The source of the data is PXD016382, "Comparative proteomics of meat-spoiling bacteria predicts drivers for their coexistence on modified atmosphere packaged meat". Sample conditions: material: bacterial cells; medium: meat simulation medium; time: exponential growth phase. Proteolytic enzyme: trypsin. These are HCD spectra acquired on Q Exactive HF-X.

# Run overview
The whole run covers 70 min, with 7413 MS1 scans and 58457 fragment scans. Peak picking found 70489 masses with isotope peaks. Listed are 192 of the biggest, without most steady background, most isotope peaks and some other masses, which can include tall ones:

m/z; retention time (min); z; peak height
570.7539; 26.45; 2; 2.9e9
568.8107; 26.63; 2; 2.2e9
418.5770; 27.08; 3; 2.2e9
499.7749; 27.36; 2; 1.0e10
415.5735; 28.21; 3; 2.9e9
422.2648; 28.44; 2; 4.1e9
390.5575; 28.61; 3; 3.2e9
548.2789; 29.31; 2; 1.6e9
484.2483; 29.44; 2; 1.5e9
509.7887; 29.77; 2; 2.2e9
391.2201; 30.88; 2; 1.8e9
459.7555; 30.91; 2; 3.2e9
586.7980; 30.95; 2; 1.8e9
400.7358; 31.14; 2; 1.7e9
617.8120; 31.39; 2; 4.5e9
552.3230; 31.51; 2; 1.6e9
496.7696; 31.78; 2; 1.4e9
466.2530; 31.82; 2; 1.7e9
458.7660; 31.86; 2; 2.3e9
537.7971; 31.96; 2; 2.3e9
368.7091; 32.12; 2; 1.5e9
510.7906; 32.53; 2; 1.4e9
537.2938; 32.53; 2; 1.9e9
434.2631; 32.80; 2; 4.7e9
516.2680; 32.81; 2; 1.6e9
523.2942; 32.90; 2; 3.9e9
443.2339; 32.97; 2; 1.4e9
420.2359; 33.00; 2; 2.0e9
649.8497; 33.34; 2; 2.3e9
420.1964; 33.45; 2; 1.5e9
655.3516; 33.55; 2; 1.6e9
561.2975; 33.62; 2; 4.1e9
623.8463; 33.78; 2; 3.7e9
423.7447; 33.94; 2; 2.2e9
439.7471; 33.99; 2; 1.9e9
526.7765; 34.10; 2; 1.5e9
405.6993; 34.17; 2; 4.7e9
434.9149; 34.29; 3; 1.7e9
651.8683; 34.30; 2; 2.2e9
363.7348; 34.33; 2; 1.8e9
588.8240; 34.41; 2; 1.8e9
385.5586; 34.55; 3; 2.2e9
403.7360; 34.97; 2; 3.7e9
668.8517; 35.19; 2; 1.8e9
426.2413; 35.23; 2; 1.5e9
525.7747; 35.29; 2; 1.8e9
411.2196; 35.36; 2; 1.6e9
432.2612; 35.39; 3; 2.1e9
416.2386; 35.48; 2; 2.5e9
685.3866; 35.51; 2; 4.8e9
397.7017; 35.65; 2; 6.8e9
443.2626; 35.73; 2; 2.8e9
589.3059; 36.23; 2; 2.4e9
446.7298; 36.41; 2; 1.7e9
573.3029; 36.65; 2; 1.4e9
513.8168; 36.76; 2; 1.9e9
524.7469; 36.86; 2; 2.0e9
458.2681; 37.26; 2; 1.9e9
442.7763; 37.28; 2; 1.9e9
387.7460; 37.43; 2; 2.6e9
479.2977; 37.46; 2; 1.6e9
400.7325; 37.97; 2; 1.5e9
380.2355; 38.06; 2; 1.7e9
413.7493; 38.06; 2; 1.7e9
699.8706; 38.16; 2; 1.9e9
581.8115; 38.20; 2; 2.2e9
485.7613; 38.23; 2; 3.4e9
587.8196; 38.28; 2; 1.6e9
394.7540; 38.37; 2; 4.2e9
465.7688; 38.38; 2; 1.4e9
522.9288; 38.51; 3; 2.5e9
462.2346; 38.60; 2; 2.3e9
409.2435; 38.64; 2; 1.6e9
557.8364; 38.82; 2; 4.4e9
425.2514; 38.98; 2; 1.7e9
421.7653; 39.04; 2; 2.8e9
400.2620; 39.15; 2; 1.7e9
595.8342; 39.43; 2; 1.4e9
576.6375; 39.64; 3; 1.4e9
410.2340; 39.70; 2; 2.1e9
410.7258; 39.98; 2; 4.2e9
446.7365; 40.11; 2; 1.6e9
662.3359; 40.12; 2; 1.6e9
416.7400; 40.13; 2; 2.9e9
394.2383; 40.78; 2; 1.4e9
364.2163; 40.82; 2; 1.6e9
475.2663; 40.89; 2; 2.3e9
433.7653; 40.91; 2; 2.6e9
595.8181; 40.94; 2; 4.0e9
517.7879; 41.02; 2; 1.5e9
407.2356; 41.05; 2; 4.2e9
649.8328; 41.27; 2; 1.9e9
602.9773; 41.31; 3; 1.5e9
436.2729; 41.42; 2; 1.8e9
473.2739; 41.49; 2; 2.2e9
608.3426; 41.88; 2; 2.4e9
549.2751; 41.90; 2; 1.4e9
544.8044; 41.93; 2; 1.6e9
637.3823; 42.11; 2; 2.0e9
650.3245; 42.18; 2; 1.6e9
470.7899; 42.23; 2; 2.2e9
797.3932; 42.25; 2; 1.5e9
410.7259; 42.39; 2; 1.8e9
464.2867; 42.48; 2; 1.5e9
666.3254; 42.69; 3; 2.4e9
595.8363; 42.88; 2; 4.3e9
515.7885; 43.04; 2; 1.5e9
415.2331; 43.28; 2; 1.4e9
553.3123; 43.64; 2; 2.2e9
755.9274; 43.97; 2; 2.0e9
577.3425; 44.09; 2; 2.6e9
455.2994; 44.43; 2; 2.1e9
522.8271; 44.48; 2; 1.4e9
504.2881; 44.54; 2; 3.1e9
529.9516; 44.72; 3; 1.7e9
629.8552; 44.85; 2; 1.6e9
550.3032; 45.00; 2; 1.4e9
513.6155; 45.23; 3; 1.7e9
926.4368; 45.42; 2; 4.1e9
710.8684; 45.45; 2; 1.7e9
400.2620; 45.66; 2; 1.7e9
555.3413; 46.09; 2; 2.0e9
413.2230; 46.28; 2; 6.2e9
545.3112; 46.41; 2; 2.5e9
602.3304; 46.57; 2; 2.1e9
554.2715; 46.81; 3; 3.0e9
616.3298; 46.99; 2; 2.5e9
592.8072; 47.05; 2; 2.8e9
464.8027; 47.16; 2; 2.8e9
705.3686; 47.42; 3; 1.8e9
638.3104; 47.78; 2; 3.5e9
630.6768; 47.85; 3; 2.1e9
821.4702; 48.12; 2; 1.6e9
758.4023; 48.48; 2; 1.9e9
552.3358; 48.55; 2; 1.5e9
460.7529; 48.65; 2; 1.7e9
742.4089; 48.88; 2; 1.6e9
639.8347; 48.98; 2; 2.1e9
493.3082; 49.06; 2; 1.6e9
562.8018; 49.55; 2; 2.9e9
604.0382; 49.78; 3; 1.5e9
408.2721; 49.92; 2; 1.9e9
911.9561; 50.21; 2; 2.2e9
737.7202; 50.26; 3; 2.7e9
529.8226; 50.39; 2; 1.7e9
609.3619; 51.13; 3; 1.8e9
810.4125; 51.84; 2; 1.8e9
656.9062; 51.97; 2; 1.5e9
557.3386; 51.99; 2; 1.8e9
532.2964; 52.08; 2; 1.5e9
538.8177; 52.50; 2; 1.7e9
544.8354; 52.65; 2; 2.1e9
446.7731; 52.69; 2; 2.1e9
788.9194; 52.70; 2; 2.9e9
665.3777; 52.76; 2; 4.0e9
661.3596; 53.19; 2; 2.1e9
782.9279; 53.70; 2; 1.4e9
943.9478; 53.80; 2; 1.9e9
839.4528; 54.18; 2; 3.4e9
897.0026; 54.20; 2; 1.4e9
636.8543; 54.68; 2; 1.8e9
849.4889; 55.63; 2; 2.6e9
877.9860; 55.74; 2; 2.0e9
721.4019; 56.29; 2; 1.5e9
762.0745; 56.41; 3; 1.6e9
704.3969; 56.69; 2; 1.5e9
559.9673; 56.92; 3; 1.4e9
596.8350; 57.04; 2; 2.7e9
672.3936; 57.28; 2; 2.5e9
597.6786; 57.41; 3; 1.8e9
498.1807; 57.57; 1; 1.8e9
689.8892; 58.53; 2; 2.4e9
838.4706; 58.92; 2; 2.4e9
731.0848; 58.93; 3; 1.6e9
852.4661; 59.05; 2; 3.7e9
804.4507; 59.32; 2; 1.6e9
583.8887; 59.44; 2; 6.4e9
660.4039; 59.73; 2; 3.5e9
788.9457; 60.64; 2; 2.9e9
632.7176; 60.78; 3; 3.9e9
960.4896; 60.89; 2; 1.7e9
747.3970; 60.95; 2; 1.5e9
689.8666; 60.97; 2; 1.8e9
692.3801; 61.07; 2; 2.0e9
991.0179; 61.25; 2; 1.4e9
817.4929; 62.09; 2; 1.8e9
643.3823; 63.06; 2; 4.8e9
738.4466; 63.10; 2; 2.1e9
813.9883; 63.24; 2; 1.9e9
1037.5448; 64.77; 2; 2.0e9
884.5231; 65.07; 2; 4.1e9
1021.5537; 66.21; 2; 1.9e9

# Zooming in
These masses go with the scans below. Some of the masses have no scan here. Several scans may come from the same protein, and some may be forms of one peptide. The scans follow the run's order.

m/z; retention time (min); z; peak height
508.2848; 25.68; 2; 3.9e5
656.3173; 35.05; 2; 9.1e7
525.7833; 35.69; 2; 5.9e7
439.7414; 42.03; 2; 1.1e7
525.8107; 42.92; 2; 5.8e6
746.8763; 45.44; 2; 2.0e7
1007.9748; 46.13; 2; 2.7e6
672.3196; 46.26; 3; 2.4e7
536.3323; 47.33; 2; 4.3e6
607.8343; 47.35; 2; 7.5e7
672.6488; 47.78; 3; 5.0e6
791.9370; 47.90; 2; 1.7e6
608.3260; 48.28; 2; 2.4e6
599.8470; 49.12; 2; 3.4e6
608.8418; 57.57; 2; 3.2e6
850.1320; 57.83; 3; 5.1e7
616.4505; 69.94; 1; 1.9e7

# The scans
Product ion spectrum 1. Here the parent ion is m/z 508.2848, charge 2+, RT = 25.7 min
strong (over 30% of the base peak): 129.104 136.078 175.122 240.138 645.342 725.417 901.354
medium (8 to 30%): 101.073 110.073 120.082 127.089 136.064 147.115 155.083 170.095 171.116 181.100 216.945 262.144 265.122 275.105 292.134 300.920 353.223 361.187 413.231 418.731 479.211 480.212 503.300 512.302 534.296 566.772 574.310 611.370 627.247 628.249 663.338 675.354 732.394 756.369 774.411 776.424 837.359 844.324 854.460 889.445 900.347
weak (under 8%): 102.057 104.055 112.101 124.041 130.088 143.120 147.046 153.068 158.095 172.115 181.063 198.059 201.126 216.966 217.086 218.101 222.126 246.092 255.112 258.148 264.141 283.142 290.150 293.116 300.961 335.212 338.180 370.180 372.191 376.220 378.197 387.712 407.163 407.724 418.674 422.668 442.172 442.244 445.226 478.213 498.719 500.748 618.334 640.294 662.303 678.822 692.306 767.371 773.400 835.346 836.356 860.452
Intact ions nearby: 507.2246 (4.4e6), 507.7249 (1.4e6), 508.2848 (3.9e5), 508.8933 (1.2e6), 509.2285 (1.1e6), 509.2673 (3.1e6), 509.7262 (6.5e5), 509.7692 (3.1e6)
Assignments: 147.12 (y1) | 376.22 (y4) | 534.30 (y6) | 663.34 (y7) | 776.42 (y8) | 240.14 (b2) | 353.22 (b3) | 129.10 (y1-H2O) | 130.09 (y1-NH3) | 201.13 (y2-NH3) | 222.13 (b2-H2O) | 335.21 (b3-H2O) | 101.07 (Q immonium) | 102.06 (E immonium)
Candidate peptides:
  (-17.03)-QKIESASAAK | 90%

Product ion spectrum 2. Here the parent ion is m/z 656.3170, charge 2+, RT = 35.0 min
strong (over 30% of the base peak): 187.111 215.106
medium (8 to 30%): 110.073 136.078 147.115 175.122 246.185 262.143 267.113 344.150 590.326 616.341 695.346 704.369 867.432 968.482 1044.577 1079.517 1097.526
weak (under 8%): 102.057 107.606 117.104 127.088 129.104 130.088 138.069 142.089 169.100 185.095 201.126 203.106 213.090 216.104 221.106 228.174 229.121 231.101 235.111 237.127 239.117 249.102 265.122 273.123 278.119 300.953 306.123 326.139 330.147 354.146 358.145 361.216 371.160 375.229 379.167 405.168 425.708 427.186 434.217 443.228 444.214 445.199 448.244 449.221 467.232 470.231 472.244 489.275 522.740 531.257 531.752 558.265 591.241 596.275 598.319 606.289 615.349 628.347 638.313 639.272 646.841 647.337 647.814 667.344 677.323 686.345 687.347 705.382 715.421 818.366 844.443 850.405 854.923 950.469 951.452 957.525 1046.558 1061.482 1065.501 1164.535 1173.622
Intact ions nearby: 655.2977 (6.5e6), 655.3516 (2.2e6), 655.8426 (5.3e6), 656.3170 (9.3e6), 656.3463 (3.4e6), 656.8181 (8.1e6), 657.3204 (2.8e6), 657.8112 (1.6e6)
Assignments: 147.12 (y1) | 262.14 (y2) | 375.23 (y3) | 489.28 (y4) | 590.33 (y5) | 704.37 (y6) | 867.43 (y7) | 434.22 (y7^2) | 968.48 (y8) | 1097.53 (y9) | 215.11 (b2) | 344.15 (b3) | 445.20 (b4) | 129.10 (y1-H2O) | 130.09 (y1-NH3) | 472.24 (y4-NH3) | 687.35 (y6-NH3) | 850.41 (y7-NH3) | 425.71 (y7-NH3^2) | 950.47 (y8-H2O) | 951.45 (y8-NH3) | 1079.52 (y9-H2O) | 326.14 (b3-H2O) | 427.19 (b4-H2O) | 187.11 (a2) | 201.13 (int(VE-CO)) | 203.11 (int(ET-CO)) | 213.09 (int(ET-H2O)) | 229.12 (int(VE)) | 231.10 (int(ET)) | 237.13 (int(TY-CO)) | 265.12 (int(TY)) | 278.12 (int(YN)) | 330.15 (int(NTN)) | 379.17 (int(TYN)) | 443.23 (int(NTNL)) | 444.21 (int(TNLD)) | 102.06 (E immonium) | 136.08 (Y immonium)
Candidate peptides:
  DVETYNTNLDK | 99%
Apparently also in the isolation window: HESLEVPASNVK/2 at m/z 655.36, with 246.19 (y2) | 267.11 (b2) | 354.15 (b3) | 467.23 (b4) | 596.28 (b5) | 695.35 (b6)

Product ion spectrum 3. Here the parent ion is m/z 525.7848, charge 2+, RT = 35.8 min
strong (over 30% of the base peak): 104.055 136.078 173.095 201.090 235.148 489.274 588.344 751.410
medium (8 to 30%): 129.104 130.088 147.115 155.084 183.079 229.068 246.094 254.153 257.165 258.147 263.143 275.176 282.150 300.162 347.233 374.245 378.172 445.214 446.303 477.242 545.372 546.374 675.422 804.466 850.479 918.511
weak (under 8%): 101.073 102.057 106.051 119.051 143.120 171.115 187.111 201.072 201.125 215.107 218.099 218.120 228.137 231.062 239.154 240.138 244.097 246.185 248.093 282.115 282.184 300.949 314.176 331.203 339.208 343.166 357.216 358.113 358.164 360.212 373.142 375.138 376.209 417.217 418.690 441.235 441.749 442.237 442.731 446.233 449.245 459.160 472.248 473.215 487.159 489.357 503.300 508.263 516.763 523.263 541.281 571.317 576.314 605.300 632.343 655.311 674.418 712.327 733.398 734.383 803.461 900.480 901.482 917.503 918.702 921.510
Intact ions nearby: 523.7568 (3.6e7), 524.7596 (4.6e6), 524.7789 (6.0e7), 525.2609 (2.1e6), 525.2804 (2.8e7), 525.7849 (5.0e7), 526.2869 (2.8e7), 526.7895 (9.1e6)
Assignments: 147.12 (y1) | 275.18 (y2) | 374.25 (y3) | 489.27 (y4) | 588.34 (y5) | 751.41 (y6) | 376.21 (y6^2) | 850.48 (y7) | 921.51 (y8) | 201.09 (b2) | 300.16 (b3) | 129.10 (y1-H2O) | 130.09 (y1-NH3) | 257.17 (y2-H2O) | 258.15 (y2-NH3) | 357.22 (y3-NH3) | 472.25 (y4-NH3) | 571.32 (y5-NH3) | 733.40 (y6-H2O) | 734.38 (y6-NH3) | 183.08 (b2-H2O) | 282.15 (b3-H2O) | 445.21 (b4-H2O) | 102.06 (a1) | 173.10 (a2) | 143.12 (int(AV-CO)) | 171.12 (int(AV)) | 187.11 (int(VD-CO)) | 215.11 (int(VD)) | 228.14 (int(VQ)) | 235.15 (int(VY-CO)) | 263.14 (int(VY)) | 314.18 (int(VDV)) | 343.17 (int(DVQ)) | 378.17 (int(YVD)) | 442.24 (int(VDVQ)) | 477.24 (int(VYVD)) | 101.07 (Q immonium) | 136.08 (Y immonium)
Candidate peptides:
  EAVYVDVQK | 99%
Apparently also in the isolation window: MNEEVVTVK/2 at m/z 524.78, with 246.09 (b2) | 246.19 (y2) | 347.23 (y3) | 375.14 (b3) | 446.30 (y4) | 545.37 (y5) | 674.42 (y6) | 803.46 (y7) | 917.50 (y8)

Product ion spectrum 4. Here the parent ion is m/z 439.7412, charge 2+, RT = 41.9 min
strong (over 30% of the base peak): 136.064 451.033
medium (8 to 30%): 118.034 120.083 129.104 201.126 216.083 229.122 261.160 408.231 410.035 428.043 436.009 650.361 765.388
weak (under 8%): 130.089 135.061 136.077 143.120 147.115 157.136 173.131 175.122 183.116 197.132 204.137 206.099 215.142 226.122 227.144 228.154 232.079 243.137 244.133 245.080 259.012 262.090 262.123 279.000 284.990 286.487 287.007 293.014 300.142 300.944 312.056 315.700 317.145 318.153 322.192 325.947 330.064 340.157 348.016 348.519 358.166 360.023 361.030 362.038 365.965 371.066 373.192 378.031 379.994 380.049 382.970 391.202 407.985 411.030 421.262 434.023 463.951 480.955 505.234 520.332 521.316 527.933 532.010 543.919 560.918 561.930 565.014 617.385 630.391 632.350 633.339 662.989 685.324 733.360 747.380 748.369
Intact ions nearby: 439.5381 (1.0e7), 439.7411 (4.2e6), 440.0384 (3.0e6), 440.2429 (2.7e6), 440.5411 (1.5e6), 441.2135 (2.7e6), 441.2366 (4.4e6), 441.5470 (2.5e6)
Assignments: 147.12 (y1) | 261.16 (y2) | 408.23 (y3) | 521.32 (y4) | 650.36 (y5) | 765.39 (y6) | 229.12 (b2) | 358.17 (b3) | 129.10 (y1-H2O) | 130.09 (y1-NH3) | 244.13 (y2-NH3) | 391.20 (y3-NH3) | 632.35 (y5-H2O) | 633.34 (y5-NH3) | 747.38 (y6-H2O) | 748.37 (y6-NH3) | 340.16 (b3-H2O) | 201.13 (a2) | 505.23 (int(DELF)) | 120.08 (F immonium)
Candidate peptides:
  LDELFNK | 99%

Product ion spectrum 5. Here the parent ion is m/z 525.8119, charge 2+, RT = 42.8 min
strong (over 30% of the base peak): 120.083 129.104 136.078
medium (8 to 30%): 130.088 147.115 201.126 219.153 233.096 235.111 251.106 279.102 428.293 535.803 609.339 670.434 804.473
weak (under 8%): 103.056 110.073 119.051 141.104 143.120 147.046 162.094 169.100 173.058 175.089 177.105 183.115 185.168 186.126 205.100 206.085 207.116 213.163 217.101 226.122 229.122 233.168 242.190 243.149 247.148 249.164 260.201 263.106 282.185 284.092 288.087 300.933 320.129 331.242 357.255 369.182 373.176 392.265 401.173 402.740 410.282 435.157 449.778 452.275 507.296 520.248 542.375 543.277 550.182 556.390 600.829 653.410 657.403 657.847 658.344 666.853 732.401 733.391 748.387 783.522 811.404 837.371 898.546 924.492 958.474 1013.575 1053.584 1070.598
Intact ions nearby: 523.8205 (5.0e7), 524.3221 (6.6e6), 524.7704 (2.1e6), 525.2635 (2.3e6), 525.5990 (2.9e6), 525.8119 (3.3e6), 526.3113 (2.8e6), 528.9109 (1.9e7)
Assignments: 147.12 (y1) | 260.20 (y2) | 357.26 (y3) | 542.38 (y5) | 657.40 (y6) | 804.47 (y7) | 402.74 (y7^2) | 452.28 (y8^2) | 247.15 (b2) | 129.10 (y1-H2O) | 130.09 (y1-NH3) | 242.19 (y2-H2O) | 219.15 (a2) | 320.13 (int(FDG)) | 120.08 (F immonium)
Candidate peptides:
  FVFDGKPLK | 99%

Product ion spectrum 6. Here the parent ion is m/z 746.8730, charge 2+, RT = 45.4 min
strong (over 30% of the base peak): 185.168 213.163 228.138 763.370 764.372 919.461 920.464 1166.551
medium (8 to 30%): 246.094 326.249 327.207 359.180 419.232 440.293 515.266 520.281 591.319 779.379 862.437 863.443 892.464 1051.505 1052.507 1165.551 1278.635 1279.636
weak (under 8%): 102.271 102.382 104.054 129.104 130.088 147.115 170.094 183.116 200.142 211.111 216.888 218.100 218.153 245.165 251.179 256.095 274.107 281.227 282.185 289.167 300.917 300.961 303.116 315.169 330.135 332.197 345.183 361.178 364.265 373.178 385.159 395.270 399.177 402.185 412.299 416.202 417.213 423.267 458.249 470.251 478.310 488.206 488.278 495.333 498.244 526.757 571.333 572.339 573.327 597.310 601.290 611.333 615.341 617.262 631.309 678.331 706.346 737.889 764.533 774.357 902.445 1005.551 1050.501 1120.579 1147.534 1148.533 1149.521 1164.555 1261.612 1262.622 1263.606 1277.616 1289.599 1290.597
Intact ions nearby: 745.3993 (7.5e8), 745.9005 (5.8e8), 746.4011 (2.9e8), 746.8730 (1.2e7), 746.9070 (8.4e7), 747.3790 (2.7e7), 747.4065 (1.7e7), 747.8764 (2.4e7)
Assignments: 289.17 (y2) | 515.27 (y4) | 678.33 (y5) | 779.38 (y6) | 892.46 (y7) | 1005.55 (y8) | 1120.58 (y9) | 274.11 (b3) | 373.18 (b4) | 488.21 (b5) | 601.29 (b6) | 256.10 (b3-H2O) | 345.18 (a4)
Candidate peptides:
  ASDVDIITYPENR | 90%
Apparently also in the isolation window: IVINMGVGDATSNAK/2 at m/z 745.40, with 147.12 (y1) | 213.16 (b2) | 218.15 (y2) | 326.25 (b3) | 332.20 (y3) | 419.23 (y4) | 440.29 (b4) | 520.28 (y5) | 571.33 (b5) | 591.32 (y6) | 706.35 (y7) | 763.37 (y8) | 862.44 (y9) | 919.46 (y10) | 1050.50 (y11) | 1164.56 (y12)

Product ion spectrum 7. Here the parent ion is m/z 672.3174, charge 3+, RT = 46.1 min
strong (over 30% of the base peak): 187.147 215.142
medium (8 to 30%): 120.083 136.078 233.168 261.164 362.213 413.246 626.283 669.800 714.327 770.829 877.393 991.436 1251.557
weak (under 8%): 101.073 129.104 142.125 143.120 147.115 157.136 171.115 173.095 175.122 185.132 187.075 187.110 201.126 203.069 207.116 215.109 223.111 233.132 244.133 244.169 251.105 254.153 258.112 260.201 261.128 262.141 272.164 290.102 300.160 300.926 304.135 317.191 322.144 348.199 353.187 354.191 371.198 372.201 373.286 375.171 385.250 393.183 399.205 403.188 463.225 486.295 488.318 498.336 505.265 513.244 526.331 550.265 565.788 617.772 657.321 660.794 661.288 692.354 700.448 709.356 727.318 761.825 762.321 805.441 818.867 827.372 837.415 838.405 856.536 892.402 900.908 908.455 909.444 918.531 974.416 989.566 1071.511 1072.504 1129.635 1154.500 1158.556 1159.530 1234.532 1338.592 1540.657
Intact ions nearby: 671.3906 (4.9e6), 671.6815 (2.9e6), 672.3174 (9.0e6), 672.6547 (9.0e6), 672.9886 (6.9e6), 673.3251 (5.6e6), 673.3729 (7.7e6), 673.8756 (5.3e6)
Assignments: 147.12 (y1) | 262.14 (y2) | 399.21 (y3) | 513.24 (y4) | 714.33 (y6) | 877.39 (y7) | 991.44 (y8) | 1154.50 (y9) | 1251.56 (y10) | 626.28 (y10^2) | 1338.59 (y11) | 669.80 (y11^2) | 727.32 (y12^2) | 1540.66 (y13) | 770.83 (y13^2) | 827.37 (y14^2) | 900.91 (y15^2) | 215.14 (b2) | 362.21 (b3) | 129.10 (y1-H2O) | 244.13 (y2-H2O) | 974.42 (y8-NH3) | 1234.53 (y10-NH3) | 617.77 (y10-NH3^2) | 660.79 (y11-H2O^2) | 661.29 (y11-NH3^2) | 761.83 (y13-H2O^2) | 762.32 (y13-NH3^2) | 892.40 (y15-NH3^2) | 187.15 (a2) | 201.13 (int(LS)) | 203.07 (int(SD)) | 223.11 (int(YS-CO)) | 233.13 (int(PY-CO)) | 233.17 (int(LF-CO)) | 251.11 (int(YS)) | 261.13 (int(PY)) | 261.16 (int(LF)) | 290.10 (int(SDS)) | 348.20 (int(FLS)) | 375.17 (int(PYN)) | 403.19 (int(LSDS)) | 463.23 (int(FLSD)) | 120.08 (F immonium) | 136.08 (Y immonium)
Candidate peptides:
  TLFLSDSPYNYSNNHDK | 99%

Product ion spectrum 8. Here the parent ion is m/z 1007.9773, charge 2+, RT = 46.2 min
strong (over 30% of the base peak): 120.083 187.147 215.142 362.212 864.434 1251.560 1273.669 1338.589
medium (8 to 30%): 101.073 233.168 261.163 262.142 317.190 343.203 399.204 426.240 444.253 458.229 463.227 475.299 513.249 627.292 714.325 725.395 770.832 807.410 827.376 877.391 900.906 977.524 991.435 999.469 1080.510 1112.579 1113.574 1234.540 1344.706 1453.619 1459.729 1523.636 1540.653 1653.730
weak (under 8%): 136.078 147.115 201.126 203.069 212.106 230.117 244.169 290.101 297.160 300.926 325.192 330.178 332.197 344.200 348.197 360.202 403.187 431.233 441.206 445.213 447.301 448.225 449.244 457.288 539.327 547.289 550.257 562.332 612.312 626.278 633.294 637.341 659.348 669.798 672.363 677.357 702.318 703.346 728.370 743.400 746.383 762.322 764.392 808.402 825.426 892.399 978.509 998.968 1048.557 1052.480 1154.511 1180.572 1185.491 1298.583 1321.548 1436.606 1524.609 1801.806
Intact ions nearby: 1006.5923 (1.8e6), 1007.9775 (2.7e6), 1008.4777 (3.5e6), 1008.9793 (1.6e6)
Same neutral mass as scan 7, at another charge and at about the same time. The peaks in common include scan 7's y10, y10^2, y11, y11^2, y13, y13^2, y14^2 and y15^2.
Assignments: 147.12 (y1) | 262.14 (y2) | 399.20 (y3) | 513.25 (y4) | 627.29 (y5) | 714.33 (y6) | 877.39 (y7) | 991.44 (y8) | 1154.51 (y9) | 1251.56 (y10) | 626.28 (y10^2) | 1338.59 (y11) | 669.80 (y11^2) | 1453.62 (y12) | 1540.65 (y13) | 770.83 (y13^2) | 1653.73 (y14) | 827.38 (y14^2) | 900.91 (y15^2) | 215.14 (b2) | 362.21 (b3) | 475.30 (b4) | 562.33 (b5) | 677.36 (b6) | 764.39 (b7) | 1234.54 (y10-NH3) | 1523.64 (y13-NH3) | 762.32 (y13-NH3^2) | 892.40 (y15-NH3^2) | 344.20 (b3-H2O) | 457.29 (b4-H2O) | 659.35 (b6-H2O) | 746.38 (b7-H2O) | 187.15 (a2) | 447.30 (a4) | 998.97 (parent-H2O^2) | 999.47 (parent-NH3^2) | 201.13 (int(LS)) | 203.07 (int(SD)) | 233.17 (int(LF-CO)) | 261.16 (int(LF)) | 290.10 (int(SDS)) | 348.20 (int(FLS)) | 403.19 (int(LSDS)) | 463.23 (int(FLSD)) | 120.08 (F immonium) | 136.08 (Y immonium)
Candidate peptides:
  TLFLSDSPYNYSNNHDK | 99%
Apparently also in the isolation window: TIQTLDAPQAIGPYSQGQK/2 at m/z 1008.54, with 332.20 (y3) | 343.20 (b3) | 444.25 (b4) | 547.29 (y5) | 672.36 (b6) | 743.40 (b7) | 807.41 (y7) | 864.43 (y8) | 977.52 (y9) | 1048.56 (y10) | 1273.67 (y12) | 1344.71 (y13) | 1459.73 (y14)

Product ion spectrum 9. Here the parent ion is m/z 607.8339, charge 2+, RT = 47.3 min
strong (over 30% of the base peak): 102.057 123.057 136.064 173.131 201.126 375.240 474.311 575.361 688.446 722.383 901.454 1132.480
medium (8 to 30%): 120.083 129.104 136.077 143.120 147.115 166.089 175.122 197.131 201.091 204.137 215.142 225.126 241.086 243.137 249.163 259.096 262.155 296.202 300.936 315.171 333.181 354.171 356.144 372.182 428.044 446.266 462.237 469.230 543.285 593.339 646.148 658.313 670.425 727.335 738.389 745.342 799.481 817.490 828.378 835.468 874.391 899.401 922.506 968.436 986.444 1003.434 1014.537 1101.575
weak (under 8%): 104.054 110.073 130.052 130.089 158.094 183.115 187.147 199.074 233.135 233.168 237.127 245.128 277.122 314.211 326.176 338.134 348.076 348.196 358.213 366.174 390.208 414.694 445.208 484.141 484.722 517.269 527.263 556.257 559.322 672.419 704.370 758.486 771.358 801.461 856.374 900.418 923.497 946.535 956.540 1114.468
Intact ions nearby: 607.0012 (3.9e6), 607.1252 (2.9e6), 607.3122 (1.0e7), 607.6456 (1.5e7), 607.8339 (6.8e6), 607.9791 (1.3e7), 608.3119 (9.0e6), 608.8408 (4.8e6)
Assignments: 147.12 (y1) | 348.20 (y3) | 462.24 (y4) | 738.39 (y6) | 901.45 (y7) | 1014.54 (y8) | 1101.58 (y9) | 201.13 (b2) | 314.21 (b3) | 129.10 (y1-H2O) | 130.09 (y1-NH3) | 445.21 (y4-NH3) | 183.12 (b2-H2O) | 296.20 (b3-H2O) | 173.13 (a2) | 136.08 (Y immonium)
Candidate peptides:
  LSIYYLNNSK | 99%
Apparently also in the isolation window: KGDELDSEEELTVLSR/3 at m/z 607.31, with 175.12 (y1) | 262.16 (y2) | 375.24 (y3) | 474.31 (y4) | 543.29 (b5) | 575.36 (y5) | 658.31 (b6) | 688.45 (y6) | 745.34 (b7) | 817.49 (y7) | 874.39 (b8) | 946.54 (y8) | 1003.43 (b9) | 1132.48 (b10)

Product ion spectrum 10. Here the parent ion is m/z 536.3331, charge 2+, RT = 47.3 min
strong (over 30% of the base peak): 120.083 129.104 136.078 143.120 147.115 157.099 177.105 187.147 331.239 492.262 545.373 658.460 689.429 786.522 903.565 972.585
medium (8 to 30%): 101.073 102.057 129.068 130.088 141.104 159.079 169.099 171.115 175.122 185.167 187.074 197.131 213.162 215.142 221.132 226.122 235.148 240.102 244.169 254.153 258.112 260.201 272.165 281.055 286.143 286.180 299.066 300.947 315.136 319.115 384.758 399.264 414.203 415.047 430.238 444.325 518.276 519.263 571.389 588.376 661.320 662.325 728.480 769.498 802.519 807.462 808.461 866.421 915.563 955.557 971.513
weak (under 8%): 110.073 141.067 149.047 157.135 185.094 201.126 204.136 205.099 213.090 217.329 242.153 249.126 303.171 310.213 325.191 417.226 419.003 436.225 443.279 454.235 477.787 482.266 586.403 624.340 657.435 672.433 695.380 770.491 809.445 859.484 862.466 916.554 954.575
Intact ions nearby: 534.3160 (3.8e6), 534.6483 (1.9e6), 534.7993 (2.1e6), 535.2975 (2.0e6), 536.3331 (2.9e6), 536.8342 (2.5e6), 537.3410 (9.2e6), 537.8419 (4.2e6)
Assignments: 147.12 (y1) | 260.20 (y2) | 331.24 (y3) | 444.33 (y4) | 545.37 (y5) | 658.46 (y6) | 786.52 (y7) | 915.56 (y8) | 972.59 (y9) | 157.10 (b2) | 286.14 (b3) | 414.20 (b4) | 130.09 (y1-NH3) | 769.50 (y7-NH3) | 384.76 (y7-H2O^2) | 954.58 (y9-H2O) | 955.56 (y9-NH3) | 477.79 (y9-H2O^2) | 129.10 (a2) | 286.18 (int(TIA)) | 315.14 (int(GEQ)) | 399.26 (int(ITIA)) | 101.07 (Q immonium) | 102.06 (E immonium)
Candidate peptides:
  VGEQITIALK | 99%

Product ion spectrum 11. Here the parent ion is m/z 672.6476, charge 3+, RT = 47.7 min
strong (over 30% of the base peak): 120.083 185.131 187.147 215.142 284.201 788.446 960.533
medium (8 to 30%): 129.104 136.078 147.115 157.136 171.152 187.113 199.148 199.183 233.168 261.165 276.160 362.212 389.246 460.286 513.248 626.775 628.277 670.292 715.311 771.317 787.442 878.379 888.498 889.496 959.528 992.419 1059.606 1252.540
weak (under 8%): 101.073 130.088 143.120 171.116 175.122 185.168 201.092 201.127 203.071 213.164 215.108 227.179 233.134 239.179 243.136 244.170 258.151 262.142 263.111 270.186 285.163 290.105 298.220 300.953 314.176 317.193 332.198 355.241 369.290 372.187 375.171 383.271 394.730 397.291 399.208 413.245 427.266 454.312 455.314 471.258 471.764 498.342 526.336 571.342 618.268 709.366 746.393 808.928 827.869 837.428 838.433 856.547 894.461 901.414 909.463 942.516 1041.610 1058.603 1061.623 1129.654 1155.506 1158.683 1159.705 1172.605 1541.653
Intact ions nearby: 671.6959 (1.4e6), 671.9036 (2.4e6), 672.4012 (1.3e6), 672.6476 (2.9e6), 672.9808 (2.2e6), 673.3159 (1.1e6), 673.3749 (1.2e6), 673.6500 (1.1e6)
Compared with scan 8, the neutral mass is about 0.98 Da heavier. The peaks in common include scan 8's b2, b3, y1, y2, y3 and y4. Shifted by that mass: scan 8's y5 to 628.28, y6 to 715.31, y7 to 878.38, y8 to 992.42, y10 to 1252.54.
Assignments: 147.12 (y1) | 262.14 (y2) | 399.21 (y3) | 513.25 (y4) | 628.28 (y5) | 715.31 (y6) | 878.38 (y7) | 992.42 (y8) | 1252.54 (y10) | 626.78 (y10^2) | 670.29 (y11^2) | 771.32 (y13^2) | 827.87 (y14^2) | 215.14 (b2) | 362.21 (b3) | 129.10 (y1-H2O) | 130.09 (y1-NH3) | 187.15 (a2) | 290.11 (int(SDS)) | 375.17 (int(PYN)) | 120.08 (F immonium) | 136.08 (Y immonium)
Candidate peptides:
  TLFLSDSPYNYSN(+0.98)NHDK | 95%

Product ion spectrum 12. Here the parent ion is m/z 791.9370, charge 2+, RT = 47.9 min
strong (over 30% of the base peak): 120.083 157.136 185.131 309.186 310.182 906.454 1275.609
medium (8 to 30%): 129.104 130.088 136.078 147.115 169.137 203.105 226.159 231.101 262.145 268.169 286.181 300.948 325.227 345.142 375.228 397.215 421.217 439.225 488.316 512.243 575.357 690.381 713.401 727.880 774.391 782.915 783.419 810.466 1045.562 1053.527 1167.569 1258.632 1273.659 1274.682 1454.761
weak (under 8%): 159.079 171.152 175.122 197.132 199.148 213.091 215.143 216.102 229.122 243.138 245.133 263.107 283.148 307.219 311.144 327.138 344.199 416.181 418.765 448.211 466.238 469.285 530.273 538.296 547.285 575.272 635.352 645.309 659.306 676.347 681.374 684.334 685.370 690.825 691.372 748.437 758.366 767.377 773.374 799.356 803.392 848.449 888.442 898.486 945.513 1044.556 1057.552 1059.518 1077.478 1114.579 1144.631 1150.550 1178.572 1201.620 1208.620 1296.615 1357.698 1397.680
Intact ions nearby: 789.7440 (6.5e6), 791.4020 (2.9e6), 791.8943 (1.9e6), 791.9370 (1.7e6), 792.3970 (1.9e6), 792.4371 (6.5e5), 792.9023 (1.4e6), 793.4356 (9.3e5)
Assignments: 147.12 (y1) | 310.18 (y2) | 439.23 (y3) | 538.30 (y4) | 685.37 (y5) | 1057.55 (y8) | 1114.58 (y9) | 1258.63 (y11) | 1357.70 (y12) | 1454.76 (y13) | 727.88 (y13^2) | 226.16 (b2) | 325.23 (b3) | 469.29 (b5) | 898.49 (b9) | 1045.56 (b10) | 1144.63 (b11) | 129.10 (y1-H2O) | 130.09 (y1-NH3) | 421.22 (y3-H2O) | 307.22 (b3-H2O) | 782.92 (parent-H2O^2) | 783.42 (parent-NH3^2) | 120.08 (F immonium) | 136.08 (Y immonium)
Candidate peptides:
  KPVGSGPFQFVEYK | 90%

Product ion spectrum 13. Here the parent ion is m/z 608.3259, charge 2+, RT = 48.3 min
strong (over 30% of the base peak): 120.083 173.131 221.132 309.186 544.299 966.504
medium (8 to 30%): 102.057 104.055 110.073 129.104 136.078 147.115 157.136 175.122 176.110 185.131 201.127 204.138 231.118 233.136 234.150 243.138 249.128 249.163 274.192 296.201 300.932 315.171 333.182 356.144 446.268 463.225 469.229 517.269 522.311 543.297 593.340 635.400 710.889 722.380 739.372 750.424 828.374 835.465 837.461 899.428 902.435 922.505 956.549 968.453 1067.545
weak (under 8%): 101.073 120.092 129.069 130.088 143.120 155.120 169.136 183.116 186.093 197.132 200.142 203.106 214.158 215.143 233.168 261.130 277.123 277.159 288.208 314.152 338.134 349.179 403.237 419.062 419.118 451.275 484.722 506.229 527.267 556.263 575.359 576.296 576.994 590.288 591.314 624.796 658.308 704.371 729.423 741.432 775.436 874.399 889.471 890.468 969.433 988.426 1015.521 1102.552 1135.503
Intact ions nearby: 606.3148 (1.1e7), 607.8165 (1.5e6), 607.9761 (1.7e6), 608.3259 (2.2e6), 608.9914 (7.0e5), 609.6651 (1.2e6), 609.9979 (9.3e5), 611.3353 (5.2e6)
Compared with scan 9, this peptide measures about 0.98 Da heavier. Shared peaks include scan 9's b2 and y1. Moved by the same mass: that scan's y3 to 349.18, y4 to 463.23, y6 to 739.37, y7 to 902.44, y8 to 1015.52.
Assignments: 147.12 (y1) | 234.15 (y2) | 349.18 (y3) | 463.23 (y4) | 576.30 (y5) | 739.37 (y6) | 902.44 (y7) | 1015.52 (y8) | 1102.55 (y9) | 201.13 (b2) | 129.10 (y1-H2O) | 130.09 (y1-NH3) | 183.12 (b2-H2O) | 296.20 (b3-H2O) | 173.13 (a2) | 136.08 (Y immonium)
Candidate peptides:
  LSIYYLNN(+0.98)SK | 85%
  LSIYYLN(+0.98)NSK | 5%
The fragments leave the site open.

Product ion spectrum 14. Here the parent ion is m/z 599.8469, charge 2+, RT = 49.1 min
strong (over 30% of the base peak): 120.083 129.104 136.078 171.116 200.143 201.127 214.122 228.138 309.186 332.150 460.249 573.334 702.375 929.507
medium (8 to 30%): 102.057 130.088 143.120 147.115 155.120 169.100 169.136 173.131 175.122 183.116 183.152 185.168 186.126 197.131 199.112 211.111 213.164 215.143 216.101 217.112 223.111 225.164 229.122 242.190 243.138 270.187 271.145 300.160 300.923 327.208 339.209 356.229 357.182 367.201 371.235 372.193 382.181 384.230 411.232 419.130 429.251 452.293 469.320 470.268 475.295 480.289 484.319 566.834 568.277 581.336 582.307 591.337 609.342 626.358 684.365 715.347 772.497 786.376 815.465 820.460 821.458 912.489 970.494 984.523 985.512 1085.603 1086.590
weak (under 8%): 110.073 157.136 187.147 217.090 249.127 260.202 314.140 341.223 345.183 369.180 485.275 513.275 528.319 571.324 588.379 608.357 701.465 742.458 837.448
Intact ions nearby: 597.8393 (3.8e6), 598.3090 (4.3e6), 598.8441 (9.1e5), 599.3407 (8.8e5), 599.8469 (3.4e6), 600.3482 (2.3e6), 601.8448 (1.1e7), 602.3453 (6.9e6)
Assignments: 332.15 (y3) | 460.25 (y4) | 573.33 (y5) | 702.38 (y6) | 815.47 (y7) | 929.51 (y8) | 1085.60 (y10) | 171.12 (b2) | 270.19 (b3) | 384.23 (b4) | 626.36 (b6) | 314.14 (y3-H2O) | 684.37 (y6-H2O) | 912.49 (y8-NH3) | 367.20 (b4-NH3) | 480.29 (b5-NH3) | 608.36 (b6-H2O) | 609.34 (b6-NH3) | 143.12 (a2) | 242.19 (a3) | 591.34 (parent-NH3^2) | 271.15 (int(GVN)) | 327.21 (int(VNL)) | 357.18 (int(NLE)) | 371.24 (int(ELK)) | 470.27 (int(NLEL)) | 484.32 (int(LELK)) | 102.06 (E immonium)
Candidate peptides:
  IGVNLELKPTD | 99%

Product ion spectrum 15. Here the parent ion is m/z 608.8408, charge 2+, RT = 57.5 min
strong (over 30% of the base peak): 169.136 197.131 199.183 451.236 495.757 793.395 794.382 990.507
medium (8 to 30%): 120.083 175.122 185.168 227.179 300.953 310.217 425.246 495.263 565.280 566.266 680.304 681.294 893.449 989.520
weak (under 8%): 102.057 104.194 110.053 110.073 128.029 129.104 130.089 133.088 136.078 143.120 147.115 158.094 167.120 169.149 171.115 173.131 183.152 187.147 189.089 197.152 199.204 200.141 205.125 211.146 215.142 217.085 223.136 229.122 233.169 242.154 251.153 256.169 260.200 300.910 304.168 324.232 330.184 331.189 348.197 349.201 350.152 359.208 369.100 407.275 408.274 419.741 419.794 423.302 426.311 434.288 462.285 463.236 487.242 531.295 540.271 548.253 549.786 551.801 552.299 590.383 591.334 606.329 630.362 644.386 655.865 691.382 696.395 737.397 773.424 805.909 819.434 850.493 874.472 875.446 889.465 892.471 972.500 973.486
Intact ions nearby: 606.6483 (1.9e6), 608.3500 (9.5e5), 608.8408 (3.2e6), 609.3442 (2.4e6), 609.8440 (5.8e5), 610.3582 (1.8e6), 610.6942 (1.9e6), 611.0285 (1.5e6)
Assignments: 175.12 (y1) | 304.17 (y2) | 451.24 (y3) | 566.27 (y4) | 681.29 (y5) | 794.38 (y6) | 893.45 (y7) | 990.51 (y8) | 495.76 (y8^2) | 552.30 (y9^2) | 227.18 (b2) | 324.23 (b3) | 423.30 (b4) | 158.09 (y1-NH3) | 548.25 (y4-H2O) | 875.45 (y7-H2O) | 972.50 (y8-H2O) | 973.49 (y8-NH3) | 487.24 (y8-NH3^2) | 199.18 (a2) | 169.14 (int(PV-CO)) | 183.15 (int(LP-CO)) | 197.13 (int(PV)) | 211.15 (int(LP)) | 229.12 (int(LD)) | 310.22 (int(LPV)) | 425.25 (int(PVLD)) | 540.27 (int(PVLDN(+0.98))) | 102.06 (E immonium) | 120.08 (F immonium)
Candidate peptides:
  LLPVLDN(+0.98)FER | 98%

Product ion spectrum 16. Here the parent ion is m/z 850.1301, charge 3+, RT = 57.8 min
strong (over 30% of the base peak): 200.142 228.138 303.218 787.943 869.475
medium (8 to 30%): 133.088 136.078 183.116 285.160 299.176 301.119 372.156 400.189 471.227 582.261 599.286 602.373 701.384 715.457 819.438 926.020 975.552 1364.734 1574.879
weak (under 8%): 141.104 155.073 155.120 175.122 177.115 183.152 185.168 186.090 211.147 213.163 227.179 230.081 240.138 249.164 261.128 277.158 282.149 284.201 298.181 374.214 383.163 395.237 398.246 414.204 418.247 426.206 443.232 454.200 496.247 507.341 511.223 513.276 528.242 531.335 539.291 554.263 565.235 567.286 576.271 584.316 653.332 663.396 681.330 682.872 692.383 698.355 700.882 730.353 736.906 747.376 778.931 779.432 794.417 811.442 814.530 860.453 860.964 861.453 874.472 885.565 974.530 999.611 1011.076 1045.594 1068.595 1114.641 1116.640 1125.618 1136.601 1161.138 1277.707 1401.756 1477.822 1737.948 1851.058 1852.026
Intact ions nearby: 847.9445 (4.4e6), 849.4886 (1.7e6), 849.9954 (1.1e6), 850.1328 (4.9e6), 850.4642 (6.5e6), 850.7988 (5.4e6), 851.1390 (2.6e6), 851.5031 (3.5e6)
Assignments: 175.12 (y1) | 303.22 (y2) | 418.25 (y3) | 531.34 (y4) | 602.37 (y5) | 715.46 (y6) | 814.53 (y7) | 885.57 (y8) | 999.61 (y9) | 1114.64 (y10) | 1277.71 (y11) | 1364.73 (y12) | 682.87 (y12^2) | 1477.82 (y13) | 1574.88 (y14) | 787.94 (y14^2) | 1737.95 (y15) | 869.48 (y15^2) | 926.02 (y16^2) | 975.55 (y17^2) | 1011.08 (y18^2) | 1125.62 (y20^2) | 1161.14 (y21^2) | 228.14 (b2) | 299.18 (b3) | 414.20 (b4) | 599.29 (b6) | 698.36 (b7) | 811.44 (b8) | 778.93 (y14-H2O^2) | 779.43 (y14-NH3^2) | 860.96 (y15-NH3^2) | 282.15 (b3-NH3) | 511.22 (b5-NH3) | 582.26 (b6-NH3) | 681.33 (b7-NH3) | 794.42 (b8-NH3) | 200.14 (a2) | 183.15 (int(PI-CO)) | 185.17 (int(VI-CO)) | 186.09 (int(NA)) | 211.15 (int(PI)) | 213.16 (int(VI)) | 230.08 (int(DN)) | 249.16 (int(IY-CO)) | 261.13 (int(YP)) | 277.16 (int(IY)) | 284.20 (int(AVI)) | 285.16 (int(NAV)) | 298.18 (int(PIS)) | 301.12 (int(ADN)) | 372.16 (int(ADNA)) | 374.21 (int(IYP)) | 398.25 (int(NAVI)) | 400.19 (int(DNAV)) | 576.27 (int(PISYD)) | 136.08 (Y immonium)
Candidate peptides:
  NIADNAVIYPISYDNAVLALDKR | 99%

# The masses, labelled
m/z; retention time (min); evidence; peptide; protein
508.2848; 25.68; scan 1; (-17.03)-QKIESASAAK; grpE
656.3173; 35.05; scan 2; DVETYNTNLDK; ABC transporter substrate-binding protein (A0A1D2KW31)
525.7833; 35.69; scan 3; EAVYVDVQK; ABC transporter substrate-binding protein (A0A1D2KW31)
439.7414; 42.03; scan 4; LDELFNK; ABC transporter substrate-binding protein (A0A1D2KW31)
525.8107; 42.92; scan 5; FVFDGKPLK; ABC transporter substrate-binding protein (A0A1D2KW31)
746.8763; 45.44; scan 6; ASDVDIITYPENR; ABC transporter substrate-binding protein (A0A1D2KW31)
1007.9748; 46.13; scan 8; TLFLSDSPYNYSNNHDK; ABC transporter substrate-binding protein (A0A1D2KW31)
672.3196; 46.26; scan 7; TLFLSDSPYNYSNNHDK; ABC transporter substrate-binding protein (A0A1D2KW31)
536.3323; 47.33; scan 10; VGEQITIALK; Phospholipid kinase (A0A1D2LW55)
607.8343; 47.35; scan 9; LSIYYLNNSK; ABC transporter substrate-binding protein (A0A1D2KW31)
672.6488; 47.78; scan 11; TLFLSDSPYNYSN(+0.98)NHDK; ABC transporter substrate-binding protein (A0A1D2KW31)
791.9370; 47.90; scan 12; KPVGSGPFQFVEYK; ABC transporter substrate-binding protein (A0A1D2KW31)
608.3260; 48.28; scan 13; LSIYYLNN(+0.98)SK (site uncertain); ABC transporter substrate-binding protein (A0A1D2KW31)
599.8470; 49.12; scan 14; IGVNLELKPTD; ABC transporter substrate-binding protein (A0A1D2KW31)
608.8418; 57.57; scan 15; LLPVLDN(+0.98)FER; grpE
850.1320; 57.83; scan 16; NIADNAVIYPISYDNAVLALDKR; ABC transporter substrate-binding protein (A0A1D2KW31)
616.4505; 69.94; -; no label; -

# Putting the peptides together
- Scans 1 and 15: 2 peptides of Protein GrpE (grpE, A0A1D2LDY7). These scans cover residues 72-81 and 91-100 of its 189 residues.
- Scans 2, 3, 4, 5, 6, 7, 8, 9, 11, 12, 13, 14 and 16: 10 peptides of ABC transporter substrate-binding protein (CNY62_11230, A0A1D2KW31). These scans cover residues 138-146, 195-208, 267-279, 338-348, 364-373, 389-399, 433-449, 451-457 and 468-499 of its 524 residues.